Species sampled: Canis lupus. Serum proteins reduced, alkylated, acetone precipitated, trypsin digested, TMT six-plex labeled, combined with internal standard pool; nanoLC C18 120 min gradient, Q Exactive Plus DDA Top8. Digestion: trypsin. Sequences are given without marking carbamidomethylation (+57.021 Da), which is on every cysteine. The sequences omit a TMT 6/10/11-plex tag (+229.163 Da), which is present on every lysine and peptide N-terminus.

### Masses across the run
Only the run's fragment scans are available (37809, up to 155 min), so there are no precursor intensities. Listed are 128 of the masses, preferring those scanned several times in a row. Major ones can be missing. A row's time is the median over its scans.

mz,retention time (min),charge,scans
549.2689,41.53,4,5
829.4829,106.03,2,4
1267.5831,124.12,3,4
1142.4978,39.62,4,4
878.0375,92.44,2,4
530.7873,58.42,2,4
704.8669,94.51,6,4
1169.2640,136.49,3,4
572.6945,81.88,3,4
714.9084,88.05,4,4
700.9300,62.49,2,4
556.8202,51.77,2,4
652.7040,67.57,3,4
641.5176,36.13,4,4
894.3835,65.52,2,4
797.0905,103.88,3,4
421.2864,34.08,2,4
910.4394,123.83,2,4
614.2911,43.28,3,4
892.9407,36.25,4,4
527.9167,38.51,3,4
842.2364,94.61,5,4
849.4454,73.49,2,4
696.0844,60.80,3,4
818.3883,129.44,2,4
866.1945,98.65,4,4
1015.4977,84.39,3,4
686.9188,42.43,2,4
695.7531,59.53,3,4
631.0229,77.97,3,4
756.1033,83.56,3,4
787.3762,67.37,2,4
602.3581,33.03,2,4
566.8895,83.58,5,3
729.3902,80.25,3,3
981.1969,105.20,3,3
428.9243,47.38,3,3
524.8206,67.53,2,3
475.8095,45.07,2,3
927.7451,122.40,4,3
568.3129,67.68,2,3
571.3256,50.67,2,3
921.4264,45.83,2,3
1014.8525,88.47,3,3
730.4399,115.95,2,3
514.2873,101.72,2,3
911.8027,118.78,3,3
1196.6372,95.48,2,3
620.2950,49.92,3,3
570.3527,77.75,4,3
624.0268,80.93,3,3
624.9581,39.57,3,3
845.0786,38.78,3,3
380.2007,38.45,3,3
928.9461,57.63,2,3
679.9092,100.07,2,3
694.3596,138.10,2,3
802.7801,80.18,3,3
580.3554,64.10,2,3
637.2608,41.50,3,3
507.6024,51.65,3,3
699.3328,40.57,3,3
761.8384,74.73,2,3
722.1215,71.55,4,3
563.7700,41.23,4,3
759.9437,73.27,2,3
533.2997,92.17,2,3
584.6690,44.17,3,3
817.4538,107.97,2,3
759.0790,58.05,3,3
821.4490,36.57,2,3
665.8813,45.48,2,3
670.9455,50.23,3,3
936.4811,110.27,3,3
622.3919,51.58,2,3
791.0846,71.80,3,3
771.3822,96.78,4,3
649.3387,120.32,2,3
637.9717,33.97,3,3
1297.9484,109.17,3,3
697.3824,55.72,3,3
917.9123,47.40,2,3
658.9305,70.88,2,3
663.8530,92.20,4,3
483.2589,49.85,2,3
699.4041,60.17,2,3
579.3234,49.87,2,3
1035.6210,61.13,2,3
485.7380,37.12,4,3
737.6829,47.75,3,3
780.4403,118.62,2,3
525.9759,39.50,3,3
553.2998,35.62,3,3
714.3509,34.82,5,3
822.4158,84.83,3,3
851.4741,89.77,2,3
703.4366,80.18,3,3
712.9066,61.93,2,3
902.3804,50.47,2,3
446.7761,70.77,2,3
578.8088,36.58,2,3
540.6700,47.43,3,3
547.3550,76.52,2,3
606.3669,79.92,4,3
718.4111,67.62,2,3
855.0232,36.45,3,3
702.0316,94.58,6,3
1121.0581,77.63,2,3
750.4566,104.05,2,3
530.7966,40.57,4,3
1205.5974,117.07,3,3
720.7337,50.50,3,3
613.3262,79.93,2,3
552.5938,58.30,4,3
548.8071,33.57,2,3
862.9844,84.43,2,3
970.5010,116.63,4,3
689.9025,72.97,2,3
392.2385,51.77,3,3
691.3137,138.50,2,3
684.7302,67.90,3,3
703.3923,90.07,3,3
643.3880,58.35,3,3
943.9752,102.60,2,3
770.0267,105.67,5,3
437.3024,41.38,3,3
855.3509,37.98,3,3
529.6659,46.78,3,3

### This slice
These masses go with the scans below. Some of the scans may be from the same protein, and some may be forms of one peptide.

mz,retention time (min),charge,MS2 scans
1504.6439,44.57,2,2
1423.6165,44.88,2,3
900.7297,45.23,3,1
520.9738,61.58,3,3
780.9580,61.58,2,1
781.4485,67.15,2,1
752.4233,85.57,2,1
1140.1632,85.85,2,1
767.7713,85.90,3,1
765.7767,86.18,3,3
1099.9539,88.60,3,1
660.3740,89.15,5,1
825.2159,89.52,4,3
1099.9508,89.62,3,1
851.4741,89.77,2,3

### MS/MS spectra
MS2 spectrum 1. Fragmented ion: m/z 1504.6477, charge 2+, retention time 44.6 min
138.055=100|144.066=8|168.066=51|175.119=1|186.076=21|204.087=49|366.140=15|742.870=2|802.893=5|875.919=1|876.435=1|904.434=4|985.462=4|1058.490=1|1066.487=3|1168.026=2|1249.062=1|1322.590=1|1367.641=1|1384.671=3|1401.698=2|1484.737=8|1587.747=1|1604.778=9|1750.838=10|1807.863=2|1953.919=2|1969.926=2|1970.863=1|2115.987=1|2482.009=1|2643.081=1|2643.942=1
Peak identities: 138.055 [HexNAc fragment], 144.066 [HexNAc fragment], 168.066 [HexNAc-2H2O], 175.119 [y1], 186.076 [HexNAc-H2O], 204.087 [HexNAc], 366.140 [HexHexNAc], 802.893 [Y1++], 875.919 [Y1+Fuc++], 876.435 [b5], 904.434 [Y2++], 985.462 [Y3++], 1066.487 [Y4++], 1401.698 [Y0], 1604.778 [Y1], 1750.838 [Y1+Fuc], 1807.863 [Y2], 1953.919 [Y2+Fuc], 1969.926 [Y3]
Potential peptides:
  EQQFN[Glycan:HexNAc4Hex4Fuc1]STYR - good, 90%

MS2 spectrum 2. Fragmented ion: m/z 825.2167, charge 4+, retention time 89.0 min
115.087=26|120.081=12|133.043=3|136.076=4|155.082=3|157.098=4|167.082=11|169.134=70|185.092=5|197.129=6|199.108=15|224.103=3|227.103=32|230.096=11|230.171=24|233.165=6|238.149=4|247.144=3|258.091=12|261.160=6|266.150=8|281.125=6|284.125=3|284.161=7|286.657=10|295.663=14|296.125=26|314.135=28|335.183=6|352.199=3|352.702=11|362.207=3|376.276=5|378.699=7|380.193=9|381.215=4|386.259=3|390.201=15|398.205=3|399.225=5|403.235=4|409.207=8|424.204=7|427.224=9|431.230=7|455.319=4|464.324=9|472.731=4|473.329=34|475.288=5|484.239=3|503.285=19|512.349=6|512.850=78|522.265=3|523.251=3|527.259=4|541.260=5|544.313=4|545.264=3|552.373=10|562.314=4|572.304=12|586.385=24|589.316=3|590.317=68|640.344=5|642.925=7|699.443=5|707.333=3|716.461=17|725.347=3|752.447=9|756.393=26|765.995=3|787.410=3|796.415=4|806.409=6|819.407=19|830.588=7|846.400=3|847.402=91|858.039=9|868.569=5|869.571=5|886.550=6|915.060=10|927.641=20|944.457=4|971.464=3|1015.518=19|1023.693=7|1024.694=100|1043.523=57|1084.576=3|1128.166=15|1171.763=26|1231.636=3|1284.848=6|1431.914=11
Peak identities: 120.081 [imm F], 133.043 [imm C(cam)], 155.082 [internal GP], 157.098 [internal SP-CO], 167.082 [internal SP-H2O], 169.134 [internal PV-CO], 185.092 [internal SP], 197.129 [internal PV], 199.108 [internal PE-CO], 227.103 [internal PE], 230.096 [internal PC-CO], 230.171 [whole tag], 233.165 [internal FI-CO], 247.144 [internal VF], 258.091 [internal PC], 261.160 [internal FI], 266.150 [internal PSV-H2O], 284.161 [internal PSV], 296.125 [internal PES-H2O], 314.135 [internal PES], 362.207 [a1], 376.276 [y1], 390.201 [b1], 431.230 [internal PSVF], 455.319 [y2-H2O], 464.324 [y4++], 473.329 [y2], 475.288 [a2], 484.239 [internal PESLG], 503.285 [b2], 512.850 [y5++], 541.260 [internal PESLGG], 544.313 [internal PSVFI], 552.373 [internal PPK], 572.304 [b3-H2O], 586.385 [y6++], 590.317 [b3], 642.925 [y7++], 699.443 [internal FPPK], 716.461 [y8++], 752.447 [y17+++], 765.995 [y9++], 819.407 [a5], 830.588 [y3], 847.402 [b5], 858.039 [y11++], 886.550 [y12++], 915.060 [y13++], 927.641 [y4], 944.457 [b6], 1024.694 [y5], 1043.523 [b7], 1128.166 [y17++], 1171.763 [y6], 1284.848 [y7], 1431.914 [y8]
Potential peptides:
  CISPCPVPESLGGPSVFIFPPKPK - firm, 99%

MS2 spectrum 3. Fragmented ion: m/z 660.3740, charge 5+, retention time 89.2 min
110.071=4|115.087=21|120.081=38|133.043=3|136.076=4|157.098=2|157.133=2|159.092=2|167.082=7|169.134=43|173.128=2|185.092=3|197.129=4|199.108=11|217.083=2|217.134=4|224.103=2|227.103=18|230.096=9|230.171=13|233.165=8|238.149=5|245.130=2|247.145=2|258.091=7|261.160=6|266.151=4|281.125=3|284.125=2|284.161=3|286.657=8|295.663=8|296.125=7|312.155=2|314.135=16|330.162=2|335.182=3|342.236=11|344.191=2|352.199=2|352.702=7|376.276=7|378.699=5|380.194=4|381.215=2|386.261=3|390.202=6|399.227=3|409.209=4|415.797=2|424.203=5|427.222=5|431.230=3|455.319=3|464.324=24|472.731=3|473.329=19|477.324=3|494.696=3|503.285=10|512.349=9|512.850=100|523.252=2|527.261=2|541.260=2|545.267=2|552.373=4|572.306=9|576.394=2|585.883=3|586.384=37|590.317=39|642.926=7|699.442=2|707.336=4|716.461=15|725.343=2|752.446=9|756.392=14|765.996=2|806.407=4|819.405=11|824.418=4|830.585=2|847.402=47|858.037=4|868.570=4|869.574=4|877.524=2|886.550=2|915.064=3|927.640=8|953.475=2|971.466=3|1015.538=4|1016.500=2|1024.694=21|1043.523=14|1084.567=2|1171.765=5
Same neutral mass as scan 2, in a different charge state and at about the same time. The peaks in common include scan 2's y6++, y7++, y8++, y9++, y11++, y12++, y13++ and y17+++.
Peak identities: 120.081 [imm F], 133.043 [imm C(cam)], 157.098 [internal SP-CO], 167.082 [internal SP-H2O], 169.134 [internal PV-CO], 185.092 [internal SP], 197.129 [internal PV], 199.108 [internal PE-CO], 217.083 [internal ES], 217.134 [internal FP-CO], 227.103 [internal PE], 230.096 [internal PC-CO], 230.171 [whole tag], 233.165 [internal FI-CO], 245.130 [internal FP], 247.145 [internal VF], 258.091 [internal PC], 261.160 [internal FI], 266.151 [internal PSV-H2O], 284.161 [internal PSV], 296.125 [internal PES-H2O], 314.135 [internal PES], 342.236 [y5+++], 376.276 [y1], 390.202 [b1], 415.797 [y3++], 427.222 [internal PESL], 431.230 [internal PSVF], 455.319 [y2-H2O], 464.324 [y4++], 473.329 [y2], 503.285 [b2], 512.850 [y5++], 541.260 [internal PESLGG], 552.373 [internal PPK], 572.306 [b3-H2O], 586.384 [y6++], 590.317 [b3], 642.926 [y7++], 699.442 [internal FPPK], 716.461 [y8++], 752.446 [y17+++], 765.996 [y9++], 819.405 [a5], 830.585 [y3], 847.402 [b5], 858.037 [y11++], 886.550 [y12++], 915.064 [y13++], 927.640 [y4], 1024.694 [y5], 1043.523 [b7], 1171.765 [y6]
Potential peptides:
  CISPCPVPESLGGPSVFIFPPKPK - firm, 99%

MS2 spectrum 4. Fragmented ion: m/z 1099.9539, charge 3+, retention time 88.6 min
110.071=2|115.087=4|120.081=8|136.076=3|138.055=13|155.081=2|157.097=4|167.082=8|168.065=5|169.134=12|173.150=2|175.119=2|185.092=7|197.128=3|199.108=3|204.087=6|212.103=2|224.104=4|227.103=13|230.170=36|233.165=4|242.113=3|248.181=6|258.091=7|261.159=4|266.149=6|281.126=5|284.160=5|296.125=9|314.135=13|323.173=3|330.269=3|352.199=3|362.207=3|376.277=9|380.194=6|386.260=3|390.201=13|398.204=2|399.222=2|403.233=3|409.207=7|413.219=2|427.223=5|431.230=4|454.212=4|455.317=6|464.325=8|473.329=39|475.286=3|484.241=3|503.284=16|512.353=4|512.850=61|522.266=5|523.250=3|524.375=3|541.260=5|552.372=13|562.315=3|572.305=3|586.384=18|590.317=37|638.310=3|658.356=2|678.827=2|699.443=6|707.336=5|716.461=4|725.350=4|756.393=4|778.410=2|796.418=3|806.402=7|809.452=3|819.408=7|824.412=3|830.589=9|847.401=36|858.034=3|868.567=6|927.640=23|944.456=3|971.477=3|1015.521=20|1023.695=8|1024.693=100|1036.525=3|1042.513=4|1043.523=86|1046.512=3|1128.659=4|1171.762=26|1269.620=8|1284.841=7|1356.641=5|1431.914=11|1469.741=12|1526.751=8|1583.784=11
Same neutral mass as scan 2, at another charge and at about the same time. Recurring here: that scan's y5, y5++, y6, y6++, y7, y8, y8++ and y11++.
Peak identities: 120.081 [imm F], 155.081 [internal GP], 157.097 [internal SP-CO], 167.082 [internal SP-H2O], 169.134 [internal PV-CO], 185.092 [internal SP], 197.128 [internal PV], 199.108 [internal PE-CO], 212.103 [internal GGP], 224.104 [internal GPS-H2O], 227.103 [internal PE], 230.170 [whole tag], 233.165 [internal FI-CO], 242.113 [internal GPS], 258.091 [internal PC], 261.159 [internal FI], 266.149 [internal PSV-H2O], 284.160 [internal PSV], 296.125 [internal PES-H2O], 314.135 [internal PES], 362.207 [a1], 376.277 [y1], 390.201 [b1], 427.223 [internal PESL], 431.230 [internal PSVF], 454.212 [internal PCPV], 455.317 [y2-H2O], 464.325 [y4++], 473.329 [y2], 475.286 [a2], 484.241 [internal PESLG], 503.284 [b2], 512.850 [y5++], 541.260 [internal PESLGG], 552.372 [internal PPK], 572.305 [b3-H2O], 586.384 [y6++], 590.317 [b3], 699.443 [internal FPPK], 716.461 [y8++], 819.408 [a5], 830.589 [y3], 847.401 [b5], 858.034 [y11++], 927.640 [y4], 944.456 [b6], 1015.521 [a7], 1024.693 [y5], 1043.523 [b7], 1171.762 [y6], 1269.620 [b9], 1284.841 [y7], 1356.641 [b10], 1431.914 [y8], 1469.741 [b11], 1526.751 [b12], 1583.784 [b13]
Potential peptides:
  CISPCPVPESLGGPSVFIFPPKPK - firm, 99%

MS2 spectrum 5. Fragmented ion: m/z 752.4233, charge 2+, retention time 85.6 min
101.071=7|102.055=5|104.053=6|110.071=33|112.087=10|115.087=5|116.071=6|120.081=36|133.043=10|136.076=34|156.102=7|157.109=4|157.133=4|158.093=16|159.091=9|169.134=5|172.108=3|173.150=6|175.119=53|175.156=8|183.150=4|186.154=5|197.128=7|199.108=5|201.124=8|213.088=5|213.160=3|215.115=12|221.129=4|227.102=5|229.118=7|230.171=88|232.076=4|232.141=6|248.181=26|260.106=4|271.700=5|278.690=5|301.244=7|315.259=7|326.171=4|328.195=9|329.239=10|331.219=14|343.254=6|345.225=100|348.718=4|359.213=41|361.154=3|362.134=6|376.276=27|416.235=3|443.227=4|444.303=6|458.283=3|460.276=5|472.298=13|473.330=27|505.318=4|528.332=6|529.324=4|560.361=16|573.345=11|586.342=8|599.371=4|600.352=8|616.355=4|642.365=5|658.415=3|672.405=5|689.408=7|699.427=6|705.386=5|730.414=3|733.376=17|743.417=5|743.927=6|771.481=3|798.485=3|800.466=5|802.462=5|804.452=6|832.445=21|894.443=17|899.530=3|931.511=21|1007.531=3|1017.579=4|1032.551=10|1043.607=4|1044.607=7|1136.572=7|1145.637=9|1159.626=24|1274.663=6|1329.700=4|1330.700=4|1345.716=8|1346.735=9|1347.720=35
Peak identities: 102.055 [imm E], 112.087 [imm R-NH3], 133.043 [imm C(cam)], 157.109 [y1-H2O], 158.093 [y1-NH3], 175.119 [y1], 215.115 [y2-NH3], 230.171 [whole tag], 232.141 [y2], 328.195 [y3-NH3], 331.219 [a1], 345.225 [y3], 359.213 [b1], 361.154 [internal TCV], 443.227 [y4-NH3], 444.303 [a2], 472.298 [b2], 573.345 [b3], 672.405 [y6], 705.386 [a4], 733.376 [b4], 743.417 [parent-H2O++], 771.481 [y7], 804.452 [a5], 832.445 [b5], 931.511 [b6], 1032.551 [y9], 1044.607 [b7], 1145.637 [y10], 1159.626 [b8]
Potential peptides:
  EITCVVLDLGR - firm, 99%

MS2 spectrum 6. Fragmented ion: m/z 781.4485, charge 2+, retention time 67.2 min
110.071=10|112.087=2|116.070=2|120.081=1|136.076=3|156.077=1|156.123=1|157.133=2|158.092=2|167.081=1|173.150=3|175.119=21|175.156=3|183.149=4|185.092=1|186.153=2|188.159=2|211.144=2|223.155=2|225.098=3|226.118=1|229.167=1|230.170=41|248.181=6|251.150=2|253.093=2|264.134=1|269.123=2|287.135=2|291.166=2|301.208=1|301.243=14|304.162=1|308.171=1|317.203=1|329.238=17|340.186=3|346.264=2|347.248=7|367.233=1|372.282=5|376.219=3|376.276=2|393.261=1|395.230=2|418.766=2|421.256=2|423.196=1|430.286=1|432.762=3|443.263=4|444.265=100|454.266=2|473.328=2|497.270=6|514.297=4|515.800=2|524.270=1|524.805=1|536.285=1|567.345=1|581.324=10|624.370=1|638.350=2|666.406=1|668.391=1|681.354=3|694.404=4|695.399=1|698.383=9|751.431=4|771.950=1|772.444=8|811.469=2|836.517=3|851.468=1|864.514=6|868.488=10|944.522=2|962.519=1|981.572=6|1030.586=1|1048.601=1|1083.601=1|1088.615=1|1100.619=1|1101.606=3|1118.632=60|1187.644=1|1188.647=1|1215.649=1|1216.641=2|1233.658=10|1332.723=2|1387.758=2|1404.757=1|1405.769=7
Peak identities: 110.071 [imm H], 112.087 [imm R-NH3], 158.092 [y1-NH3], 167.081 [internal PS-H2O], 175.119 [y1], 183.149 [internal LP-CO], 185.092 [internal PS], 211.144 [internal LP], 223.155 [internal HI-CO], 225.098 [internal N[Deamidated]H-CO], 230.170 [whole tag], 251.150 [internal HI], 253.093 [internal N[Deamidated]H], 287.135 [y2-NH3], 301.243 [a1], 304.162 [y2], 308.171 [internal HIG], 329.238 [b1], 340.186 [internal PIE], 395.230 [internal LPSP], 421.256 [internal HIGL], 423.196 [internal N[Deamidated]HIG], 432.762 [b6++], 444.265 [b2], 497.270 [y4-NH3], 514.297 [y4], 515.800 [b8-H2O++], 524.270 [internal PSPIE], 524.805 [b8++], 581.324 [b3], 681.354 [y6-NH3], 694.404 [b4], 698.383 [y6], 751.431 [b5], 772.444 [parent-H2O++], 811.469 [y7], 836.517 [a6], 851.468 [y8-NH3], 864.514 [b6], 868.488 [y8], 981.572 [y9], 1030.586 [b8-H2O], 1048.601 [b8], 1100.619 [y10-H2O], 1101.606 [y10-NH3], 1118.632 [y10], 1215.649 [y11-H2O], 1216.641 [y11-NH3], 1233.658 [y11]
Potential peptides:
  VN[Deamidated]HIGLPSPIER - firm, 99%

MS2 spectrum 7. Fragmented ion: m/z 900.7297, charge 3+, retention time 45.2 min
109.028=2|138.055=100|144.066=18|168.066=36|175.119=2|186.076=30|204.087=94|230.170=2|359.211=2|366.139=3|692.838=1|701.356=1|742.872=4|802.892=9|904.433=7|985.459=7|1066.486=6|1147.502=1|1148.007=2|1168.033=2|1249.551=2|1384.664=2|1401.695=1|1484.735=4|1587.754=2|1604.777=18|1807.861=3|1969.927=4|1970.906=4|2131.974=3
Peak identities: 138.055 [HexNAc fragment], 144.066 [HexNAc fragment], 168.066 [HexNAc-2H2O], 175.119 [y1], 186.076 [HexNAc-H2O], 204.087 [HexNAc], 230.170 [whole tag], 359.211 [b1], 366.139 [HexHexNAc], 701.356 [Y0++], 802.892 [Y1++], 904.433 [Y2++], 985.459 [Y3++], 1066.486 [Y4++], 1147.502 [Y5++], 1148.007 [Y5++ M+1], 1401.695 [Y0], 1604.777 [Y1], 1807.861 [Y2], 1969.927 [Y3], 2131.974 [Y4]
Potential peptides:
  EQQFN[Glycan:HexNAc4Hex3]STYR - good, 90%

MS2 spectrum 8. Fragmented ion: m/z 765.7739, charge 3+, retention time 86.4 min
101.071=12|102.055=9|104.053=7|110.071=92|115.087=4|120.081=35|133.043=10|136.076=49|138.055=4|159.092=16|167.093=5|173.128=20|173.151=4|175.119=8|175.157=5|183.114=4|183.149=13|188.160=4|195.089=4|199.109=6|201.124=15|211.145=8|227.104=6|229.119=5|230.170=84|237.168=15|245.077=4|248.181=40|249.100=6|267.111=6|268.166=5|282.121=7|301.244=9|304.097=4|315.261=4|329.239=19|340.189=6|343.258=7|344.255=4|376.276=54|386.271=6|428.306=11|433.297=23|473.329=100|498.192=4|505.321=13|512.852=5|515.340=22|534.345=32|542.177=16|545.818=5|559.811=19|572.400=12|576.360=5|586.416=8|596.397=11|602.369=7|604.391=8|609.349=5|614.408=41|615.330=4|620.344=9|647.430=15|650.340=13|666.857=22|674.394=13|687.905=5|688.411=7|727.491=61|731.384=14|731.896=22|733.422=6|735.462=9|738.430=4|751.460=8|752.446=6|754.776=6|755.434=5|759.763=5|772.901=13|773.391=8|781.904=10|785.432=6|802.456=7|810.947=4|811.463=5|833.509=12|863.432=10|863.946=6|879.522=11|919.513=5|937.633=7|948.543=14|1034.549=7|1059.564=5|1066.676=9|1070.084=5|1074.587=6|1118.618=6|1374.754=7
Peak identities: 101.071 [imm Q], 102.055 [imm E], 110.071 [imm H], 159.092 [imm W], 230.170 [whole tag], 301.244 [a1], 329.239 [b1], 340.189 [internal PIE], 376.276 [y1], 428.306 [b2], 433.297 [y2], 515.340 [b3], 534.345 [y3], 586.416 [a4], 596.397 [b4-H2O], 614.408 [b4], 615.330 [y8++], 647.430 [y4], 674.394 [b10++], 727.491 [b5], 833.509 [y5], 937.633 [b7], 948.543 [y6], 1059.564 [y7-NH3], 1066.676 [b8]
Potential peptides:
  VVSVLPIEH[Oxidation]QDWLTGK - fair, 70%

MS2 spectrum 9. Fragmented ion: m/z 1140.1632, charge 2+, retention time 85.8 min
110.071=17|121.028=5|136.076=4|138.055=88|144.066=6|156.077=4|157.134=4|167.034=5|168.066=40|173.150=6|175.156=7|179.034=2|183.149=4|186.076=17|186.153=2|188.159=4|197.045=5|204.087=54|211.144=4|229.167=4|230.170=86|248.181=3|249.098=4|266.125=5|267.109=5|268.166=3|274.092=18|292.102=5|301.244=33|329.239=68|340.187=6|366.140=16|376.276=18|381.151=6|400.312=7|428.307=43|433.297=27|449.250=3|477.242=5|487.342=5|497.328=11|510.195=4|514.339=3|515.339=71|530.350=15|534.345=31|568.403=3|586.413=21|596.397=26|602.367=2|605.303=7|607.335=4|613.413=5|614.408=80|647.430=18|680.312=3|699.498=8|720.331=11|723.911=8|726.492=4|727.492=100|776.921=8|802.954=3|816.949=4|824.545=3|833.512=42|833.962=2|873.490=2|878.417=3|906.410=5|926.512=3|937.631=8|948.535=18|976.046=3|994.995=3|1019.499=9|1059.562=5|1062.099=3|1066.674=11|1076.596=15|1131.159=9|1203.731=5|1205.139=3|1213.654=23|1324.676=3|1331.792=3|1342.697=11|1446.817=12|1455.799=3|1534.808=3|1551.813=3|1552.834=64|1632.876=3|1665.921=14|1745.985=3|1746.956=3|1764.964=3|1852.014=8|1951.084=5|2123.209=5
Peak identities: 110.071 [imm H], 183.149 [internal LP-CO], 211.144 [internal LP], 230.170 [whole tag], 249.098 [internal EH-H2O], 266.125 [internal HQ], 267.109 [internal EH], 301.244 [a1], 329.239 [b1], 340.187 [internal PIE], 376.276 [y1], 381.151 [internal HQD], 400.312 [a2], 428.307 [b2], 433.297 [y2], 487.342 [a3], 497.328 [b3-H2O], 510.195 [internal EHQD], 515.339 [b3], 534.345 [y3], 586.413 [a4], 596.397 [b4-H2O], 602.367 [b9++], 605.303 [internal PIEHQ], 607.335 [y8++], 614.408 [b4], 647.430 [y4], 699.498 [a5], 720.331 [internal PIEHQD], 723.911 [b11++], 727.492 [b5], 776.921 [y11++], 816.949 [b12++], 824.545 [b6], 833.512 [y5], 873.490 [b13++], 926.512 [y14++], 937.631 [b7], 948.535 [y6], 976.046 [y15++], 1059.562 [y7-NH3], 1066.674 [b8], 1076.596 [y7], 1131.159 [parent-H2O++], 1203.731 [b9], 1213.654 [y8], 1324.676 [y9-H2O], 1331.792 [b10], 1342.697 [y9], 1446.817 [b11], 1552.834 [y11], 1665.921 [y12], 1745.985 [b13], 1852.014 [y14], 1951.084 [y15]
Potential peptides:
  VVSVLPIEHQDWLTGK - firm, 99%

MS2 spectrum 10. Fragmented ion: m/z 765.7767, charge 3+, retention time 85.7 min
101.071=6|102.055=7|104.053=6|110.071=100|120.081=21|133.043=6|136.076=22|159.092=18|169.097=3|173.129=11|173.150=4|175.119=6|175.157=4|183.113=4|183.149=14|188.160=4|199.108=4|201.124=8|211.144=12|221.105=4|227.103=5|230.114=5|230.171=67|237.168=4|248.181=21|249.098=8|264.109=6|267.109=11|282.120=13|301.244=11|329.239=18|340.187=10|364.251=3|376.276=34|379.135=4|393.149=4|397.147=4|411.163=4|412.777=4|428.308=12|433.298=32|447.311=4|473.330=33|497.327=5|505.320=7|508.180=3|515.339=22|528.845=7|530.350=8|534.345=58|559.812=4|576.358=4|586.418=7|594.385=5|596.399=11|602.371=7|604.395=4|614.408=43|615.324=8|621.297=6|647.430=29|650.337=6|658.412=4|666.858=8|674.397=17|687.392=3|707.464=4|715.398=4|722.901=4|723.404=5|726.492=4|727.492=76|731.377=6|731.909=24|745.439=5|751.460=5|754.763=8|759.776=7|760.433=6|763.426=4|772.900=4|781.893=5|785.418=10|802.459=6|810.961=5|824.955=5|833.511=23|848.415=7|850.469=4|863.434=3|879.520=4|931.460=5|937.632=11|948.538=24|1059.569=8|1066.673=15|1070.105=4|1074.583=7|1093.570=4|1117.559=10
Against scan 9, this peptide measures about 16.00 Da heavier. Recurring here: that scan's b7, b8, y1, y2, y3, y4, y5 and y6. Moved by the same mass, divided by the ion's charge: that scan's b11++ to 731.909, b12++ to 824.955, y8++ to 615.324.
Peak identities: 101.071 [imm Q], 102.055 [imm E], 110.071 [imm H], 159.092 [imm W], 183.149 [internal LP-CO], 211.144 [internal LP], 230.171 [whole tag], 282.120 [internal H[Oxidation]Q], 301.244 [a1], 329.239 [b1], 340.187 [internal PIE], 376.276 [y1], 397.147 [internal H[Oxidation]QD], 411.163 [internal EH[Oxidation]Q], 428.308 [b2], 433.298 [y2], 497.327 [b3-H2O], 515.339 [b3], 534.345 [y3], 596.399 [b4-H2O], 614.408 [b4], 615.324 [y8++], 621.297 [internal PIEH[Oxidation]Q], 647.430 [y4], 674.397 [b10++], 722.901 [b11-H2O++], 723.404 [b11-H2O++ M+1], 727.492 [b5], 731.909 [b11++], 759.776 [parent-H2O+++], 824.955 [b12++], 833.511 [y5], 937.632 [b7], 948.538 [y6], 1059.569 [y7-NH3], 1066.673 [b8]
Potential peptides:
  VVSVLPIEH[Oxidation]QDWLTGK - fair, 70%

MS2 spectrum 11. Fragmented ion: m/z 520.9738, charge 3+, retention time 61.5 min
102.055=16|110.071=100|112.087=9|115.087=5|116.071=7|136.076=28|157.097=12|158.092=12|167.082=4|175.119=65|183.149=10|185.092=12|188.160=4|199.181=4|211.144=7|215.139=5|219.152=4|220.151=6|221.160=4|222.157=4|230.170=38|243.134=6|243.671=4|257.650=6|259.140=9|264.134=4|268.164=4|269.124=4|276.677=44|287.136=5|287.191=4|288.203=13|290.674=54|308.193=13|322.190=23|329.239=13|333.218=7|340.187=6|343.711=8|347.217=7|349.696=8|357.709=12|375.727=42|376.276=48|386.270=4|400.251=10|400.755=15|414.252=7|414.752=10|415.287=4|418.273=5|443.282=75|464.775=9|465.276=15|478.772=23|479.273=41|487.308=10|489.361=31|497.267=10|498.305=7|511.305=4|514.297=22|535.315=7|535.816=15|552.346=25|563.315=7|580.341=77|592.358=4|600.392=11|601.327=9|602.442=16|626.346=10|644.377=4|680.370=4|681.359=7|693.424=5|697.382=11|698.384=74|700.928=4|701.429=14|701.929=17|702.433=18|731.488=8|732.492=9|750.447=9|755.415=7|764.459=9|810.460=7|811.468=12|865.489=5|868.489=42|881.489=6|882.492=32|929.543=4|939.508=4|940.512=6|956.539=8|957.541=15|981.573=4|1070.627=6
Compared with scan 6, this peptide measures about 0.98 Da lighter. The peaks in common include scan 6's b1, y1, y4, y6, y7, y8 and y9. Moved by the same mass: that scan's b2 to 443.282, b3 to 580.341, b4 to 693.424, b5 to 750.447.
Peak identities: 102.055 [imm E], 110.071 [imm H], 112.087 [imm R-NH3], 157.097 [internal PS-CO], 158.092 [y1-NH3], 167.082 [internal PS-H2O], 175.119 [y1], 183.149 [internal LP-CO], 185.092 [internal PS], 211.144 [internal LP], 215.139 [internal IE-CO], 230.170 [whole tag], 243.134 [internal IE], 257.650 [y4++], 268.164 [internal GLP], 287.136 [y2-NH3], 290.674 [b3++], 329.239 [b1], 340.187 [internal PIE], 347.217 [b4++], 349.696 [y6++], 375.727 [b5++], 415.287 [a2], 443.282 [b2], 497.267 [y4-NH3], 514.297 [y4], 552.346 [a3], 563.315 [b3-NH3], 580.341 [b3], 601.327 [y5], 680.370 [y6-H2O], 681.359 [y6-NH3], 693.424 [b4], 698.384 [y6], 750.447 [b5], 811.468 [y7], 868.489 [y8], 981.573 [y9]
Potential peptides:
  VNHIGLPSPIER - firm, 99%

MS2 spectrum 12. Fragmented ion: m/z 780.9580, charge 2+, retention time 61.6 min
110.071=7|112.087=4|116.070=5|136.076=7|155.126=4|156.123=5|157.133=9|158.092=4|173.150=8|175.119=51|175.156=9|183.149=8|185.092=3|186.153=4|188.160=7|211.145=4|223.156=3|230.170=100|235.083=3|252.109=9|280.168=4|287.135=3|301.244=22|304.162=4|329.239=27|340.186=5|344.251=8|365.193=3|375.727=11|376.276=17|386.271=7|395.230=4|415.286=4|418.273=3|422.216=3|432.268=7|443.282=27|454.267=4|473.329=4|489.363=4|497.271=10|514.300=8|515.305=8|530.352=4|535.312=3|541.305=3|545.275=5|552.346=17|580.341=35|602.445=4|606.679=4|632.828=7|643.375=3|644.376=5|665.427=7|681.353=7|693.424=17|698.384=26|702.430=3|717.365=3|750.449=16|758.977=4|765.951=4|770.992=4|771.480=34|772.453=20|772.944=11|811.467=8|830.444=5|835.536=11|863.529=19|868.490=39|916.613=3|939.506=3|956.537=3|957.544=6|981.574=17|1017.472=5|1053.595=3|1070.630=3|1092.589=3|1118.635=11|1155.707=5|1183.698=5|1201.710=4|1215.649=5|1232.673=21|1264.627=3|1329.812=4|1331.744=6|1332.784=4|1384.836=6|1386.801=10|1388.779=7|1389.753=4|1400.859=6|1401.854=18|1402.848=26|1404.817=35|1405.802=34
Same neutral mass as scan 11, at another charge and at about the same time. The peaks in common include that scan's b4, b5, y1, y4, y6, y7, y8 and y9.
Peak identities: 110.071 [imm H], 112.087 [imm R-NH3], 158.092 [y1-NH3], 175.119 [y1], 183.149 [internal LP-CO], 185.092 [internal PS], 211.145 [internal LP], 230.170 [whole tag], 252.109 [internal NH], 287.135 [y2-NH3], 301.244 [a1], 304.162 [y2], 329.239 [b1], 340.186 [internal PIE], 365.193 [internal NHI], 395.230 [internal LPSP], 415.286 [a2], 422.216 [internal NHIG], 432.268 [b6++], 443.282 [b2], 497.271 [y4-NH3], 514.300 [y4], 515.305 [b8-H2O++], 552.346 [a3], 580.341 [b3], 665.427 [a4], 681.353 [y6-NH3], 693.424 [b4], 698.384 [y6], 750.449 [b5], 811.467 [y7], 835.536 [a6], 863.529 [b6], 868.490 [y8], 981.574 [y9], 1118.635 [y10], 1215.649 [y11-NH3], 1232.673 [y11], 1386.801 [b11]
Potential peptides:
  VNHIGLPSPIER - firm, 99%

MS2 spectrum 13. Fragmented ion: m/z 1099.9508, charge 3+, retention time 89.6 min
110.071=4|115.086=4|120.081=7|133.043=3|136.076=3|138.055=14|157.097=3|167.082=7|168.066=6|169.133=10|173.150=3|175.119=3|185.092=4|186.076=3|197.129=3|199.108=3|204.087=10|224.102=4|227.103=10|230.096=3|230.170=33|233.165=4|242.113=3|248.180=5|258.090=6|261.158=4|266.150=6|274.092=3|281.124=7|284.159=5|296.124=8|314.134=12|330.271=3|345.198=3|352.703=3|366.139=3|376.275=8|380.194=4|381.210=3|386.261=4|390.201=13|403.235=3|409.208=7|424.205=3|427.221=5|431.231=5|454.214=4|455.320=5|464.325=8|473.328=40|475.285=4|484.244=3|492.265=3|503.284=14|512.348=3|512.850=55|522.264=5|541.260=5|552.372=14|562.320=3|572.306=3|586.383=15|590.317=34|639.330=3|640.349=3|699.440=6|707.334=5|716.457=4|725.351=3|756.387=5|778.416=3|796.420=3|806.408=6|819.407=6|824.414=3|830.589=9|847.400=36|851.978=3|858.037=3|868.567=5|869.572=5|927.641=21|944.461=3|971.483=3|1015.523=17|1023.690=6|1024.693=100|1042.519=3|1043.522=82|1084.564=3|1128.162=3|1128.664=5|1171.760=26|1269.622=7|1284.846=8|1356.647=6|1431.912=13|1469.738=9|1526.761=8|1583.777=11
The same neutral mass as scan 3, at another charge and at about the same time. Recurring here: scan 3's y4, y4++, y5, y5++, y6, y6++, y8++ and y11++.
Peak identities: 120.081 [imm F], 133.043 [imm C(cam)], 157.097 [internal SP-CO], 167.082 [internal SP-H2O], 169.133 [internal PV-CO], 185.092 [internal SP], 197.129 [internal PV], 199.108 [internal PE-CO], 224.102 [internal GPS-H2O], 227.103 [internal PE], 230.096 [internal PC-CO], 230.170 [whole tag], 233.165 [internal FI-CO], 242.113 [internal GPS], 258.090 [internal PC], 261.158 [internal FI], 266.150 [internal PSV-H2O], 284.159 [internal PSV], 296.124 [internal PES-H2O], 314.134 [internal PES], 376.275 [y1], 390.201 [b1], 427.221 [internal PESL], 431.231 [internal PSVF], 454.214 [internal PCPV], 455.320 [y2-H2O], 464.325 [y4++], 473.328 [y2], 475.285 [a2], 484.244 [internal PESLG], 503.284 [b2], 512.850 [y5++], 541.260 [internal PESLGG], 552.372 [internal PPK], 562.320 [a3], 572.306 [b3-H2O], 586.383 [y6++], 590.317 [b3], 699.440 [internal FPPK], 716.457 [y8++], 819.407 [a5], 830.589 [y3], 847.400 [b5], 858.037 [y11++], 927.641 [y4], 944.461 [b6], 1015.523 [a7], 1024.693 [y5], 1043.522 [b7], 1128.162 [y17++], 1128.664 [y17++ M+1], 1171.760 [y6], 1269.622 [b9], 1284.846 [y7], 1356.647 [b10], 1431.912 [y8], 1469.738 [b11], 1526.761 [b12], 1583.777 [b13]
Potential peptides:
  CISPCPVPESLGGPSVFIFPPKPK - firm, 99%

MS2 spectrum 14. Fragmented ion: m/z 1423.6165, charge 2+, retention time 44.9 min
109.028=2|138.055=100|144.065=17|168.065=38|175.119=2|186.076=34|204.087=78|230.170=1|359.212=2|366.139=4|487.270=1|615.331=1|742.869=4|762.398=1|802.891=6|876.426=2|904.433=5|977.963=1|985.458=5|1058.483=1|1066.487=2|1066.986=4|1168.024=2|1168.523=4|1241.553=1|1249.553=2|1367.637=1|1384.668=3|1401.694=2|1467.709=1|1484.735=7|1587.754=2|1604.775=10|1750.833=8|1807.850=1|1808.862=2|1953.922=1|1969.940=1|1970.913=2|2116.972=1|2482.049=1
Peak identities: 138.055 [HexNAc fragment], 144.065 [HexNAc fragment], 168.065 [HexNAc-2H2O], 175.119 [y1], 186.076 [HexNAc-H2O], 204.087 [HexNAc], 230.170 [whole tag], 359.212 [b1], 366.139 [HexHexNAc], 487.270 [b2], 615.331 [b3], 762.398 [b4], 802.891 [Y1++], 904.433 [Y2++], 985.458 [Y3++], 1066.487 [Y4++], 1066.986 [Y4++ M+1], 1401.694 [Y0], 1604.775 [Y1], 1750.833 [Y1+Fuc], 1807.850 [Y2], 1808.862 [Y2 M+1], 1953.922 [Y2+Fuc]
Potential peptides:
  EQQFN[Glycan:HexNAc4Hex3Fuc1]STYR - good, 90%

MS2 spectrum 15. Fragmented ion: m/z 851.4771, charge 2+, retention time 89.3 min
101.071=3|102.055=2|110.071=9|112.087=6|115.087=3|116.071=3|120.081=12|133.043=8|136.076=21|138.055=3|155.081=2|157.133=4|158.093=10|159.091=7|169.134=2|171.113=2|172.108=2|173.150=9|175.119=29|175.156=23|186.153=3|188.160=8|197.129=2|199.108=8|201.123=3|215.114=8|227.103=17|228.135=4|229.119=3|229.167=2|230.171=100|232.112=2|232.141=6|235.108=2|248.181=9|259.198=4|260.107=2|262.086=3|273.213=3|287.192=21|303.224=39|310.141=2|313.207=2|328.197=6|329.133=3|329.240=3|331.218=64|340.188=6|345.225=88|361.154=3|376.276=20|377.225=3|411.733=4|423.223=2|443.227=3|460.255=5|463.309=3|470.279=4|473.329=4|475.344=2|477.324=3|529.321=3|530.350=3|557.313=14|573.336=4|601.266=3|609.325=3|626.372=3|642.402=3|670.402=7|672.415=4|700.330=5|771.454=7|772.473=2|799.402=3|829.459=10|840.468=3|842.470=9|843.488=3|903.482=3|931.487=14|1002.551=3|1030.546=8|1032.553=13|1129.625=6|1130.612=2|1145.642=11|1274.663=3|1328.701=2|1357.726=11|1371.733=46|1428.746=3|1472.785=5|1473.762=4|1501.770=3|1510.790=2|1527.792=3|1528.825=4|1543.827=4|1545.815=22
Relative to scan 5, this peptide measures about 198.11 Da heavier. The peaks in common include scan 5's y1, y2, y3, y6, y9 and y10. Shifted by that mass: that scan's b1 to 557.313 (b3 here), b2 to 670.402 (b4 here), b3 to 771.454 (b5 here), b4 to 931.487 (b6 here), b5 to 1030.546 (b7 here).
Peak identities: 102.055 [imm E], 112.087 [imm R-NH3], 133.043 [imm C(cam)], 158.093 [y1-NH3], 171.113 [internal LG], 175.119 [y1], 199.108 [internal PE-CO], 201.123 [internal LD-CO], 215.114 [y2-NH3], 227.103 [internal PE], 229.119 [internal LD], 230.171 [whole tag], 232.112 [internal CV-CO], 232.141 [y2], 260.107 [internal CV], 262.086 [internal TC], 303.224 [a1], 328.197 [y3-NH3], 331.218 [b1], 340.188 [internal PEI], 345.225 [y3], 361.154 [internal TCV], 443.227 [y4-NH3], 460.255 [y4], 529.321 [a3], 557.313 [b3], 573.336 [y5], 601.266 [internal PEITC], 642.402 [a4], 670.402 [b4], 672.415 [y6], 771.454 [b5], 842.470 [parent-H2O++], 903.482 [a6], 931.487 [b6], 1002.551 [a7], 1030.546 [b7], 1032.553 [y9], 1129.625 [b8], 1145.642 [y10], 1274.663 [y11], 1357.726 [b10], 1371.733 [y12]
Potential peptides:
  TPEITCVVLDLGR - firm, 99%

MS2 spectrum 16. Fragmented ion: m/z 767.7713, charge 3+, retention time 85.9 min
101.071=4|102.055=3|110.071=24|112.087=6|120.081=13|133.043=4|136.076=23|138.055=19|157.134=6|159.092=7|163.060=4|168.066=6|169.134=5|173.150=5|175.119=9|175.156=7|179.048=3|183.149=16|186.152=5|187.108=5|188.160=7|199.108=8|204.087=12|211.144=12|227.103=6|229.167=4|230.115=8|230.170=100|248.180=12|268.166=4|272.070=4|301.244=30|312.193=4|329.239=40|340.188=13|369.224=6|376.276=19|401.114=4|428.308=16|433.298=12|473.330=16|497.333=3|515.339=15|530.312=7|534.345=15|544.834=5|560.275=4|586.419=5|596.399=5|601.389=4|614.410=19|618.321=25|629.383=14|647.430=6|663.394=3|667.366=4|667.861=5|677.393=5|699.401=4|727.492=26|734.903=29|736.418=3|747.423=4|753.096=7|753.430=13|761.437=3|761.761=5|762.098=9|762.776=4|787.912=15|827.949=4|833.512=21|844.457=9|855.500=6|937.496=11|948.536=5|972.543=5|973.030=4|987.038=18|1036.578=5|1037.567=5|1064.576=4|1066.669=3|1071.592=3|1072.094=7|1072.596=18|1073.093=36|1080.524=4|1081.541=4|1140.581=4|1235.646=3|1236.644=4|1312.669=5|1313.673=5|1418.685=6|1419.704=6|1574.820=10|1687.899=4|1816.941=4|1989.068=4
Peak identities: none
Potential peptides: unknown

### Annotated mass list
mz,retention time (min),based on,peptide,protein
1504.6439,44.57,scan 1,EQQFN[Glycan:HexNAc4Hex4Fuc1]STYR,Ig-like domain-containing protein (A0A8I3RZV0)
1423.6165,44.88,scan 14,EQQFN[Glycan:HexNAc4Hex3Fuc1]STYR,Ig-like domain-containing protein (A0A8I3RZV0)
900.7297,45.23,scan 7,EQQFN[Glycan:HexNAc4Hex3]STYR,Ig-like domain-containing protein (A0A8I3RZV0)
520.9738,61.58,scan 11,VNHIGLPSPIER,Ig-like domain-containing protein (A0A8I3RZV0)
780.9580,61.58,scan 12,VNHIGLPSPIER,Ig-like domain-containing protein (A0A8I3RZV0)
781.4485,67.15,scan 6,VN[Deamidated]HIGLPSPIER,Ig-like domain-containing protein (A0A8I3RZV0)
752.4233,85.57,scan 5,EITCVVLDLGR,Ig-like domain-containing protein (A0A8I3RZV0)
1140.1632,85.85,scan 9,VVSVLPIEHQDWLTGK,Ig-like domain-containing protein (A0A8I3RZV0)
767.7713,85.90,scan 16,unknown,-
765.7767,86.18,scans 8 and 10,VVSVLPIEH[Oxidation]QDWLTGK (uncertain),"Ig-like domain-containing protein (A0A8I3RZV0), if the peptide is right"
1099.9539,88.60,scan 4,CISPCPVPESLGGPSVFIFPPKPK,Ig-like domain-containing protein (A0A8I3RZV0)
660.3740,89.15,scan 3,CISPCPVPESLGGPSVFIFPPKPK,Ig-like domain-containing protein (A0A8I3RZV0)
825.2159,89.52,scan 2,CISPCPVPESLGGPSVFIFPPKPK,Ig-like domain-containing protein (A0A8I3RZV0)
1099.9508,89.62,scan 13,CISPCPVPESLGGPSVFIFPPKPK,Ig-like domain-containing protein (A0A8I3RZV0)
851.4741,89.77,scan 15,TPEITCVVLDLGR,Ig-like domain-containing protein (A0A8I3RZV0)

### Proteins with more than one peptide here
- Scans 1, 2, 3, 4, 5, 6, 7, 9, 11, 12, 13, 14 and 15: 6 peptides of Ig-like domain-containing protein (A0A8I3RZV0). These scans cover residues 239-262, 270-282, 307-331 and 337-348 of its 464 residues. Scans 8 and 10 may belong here too.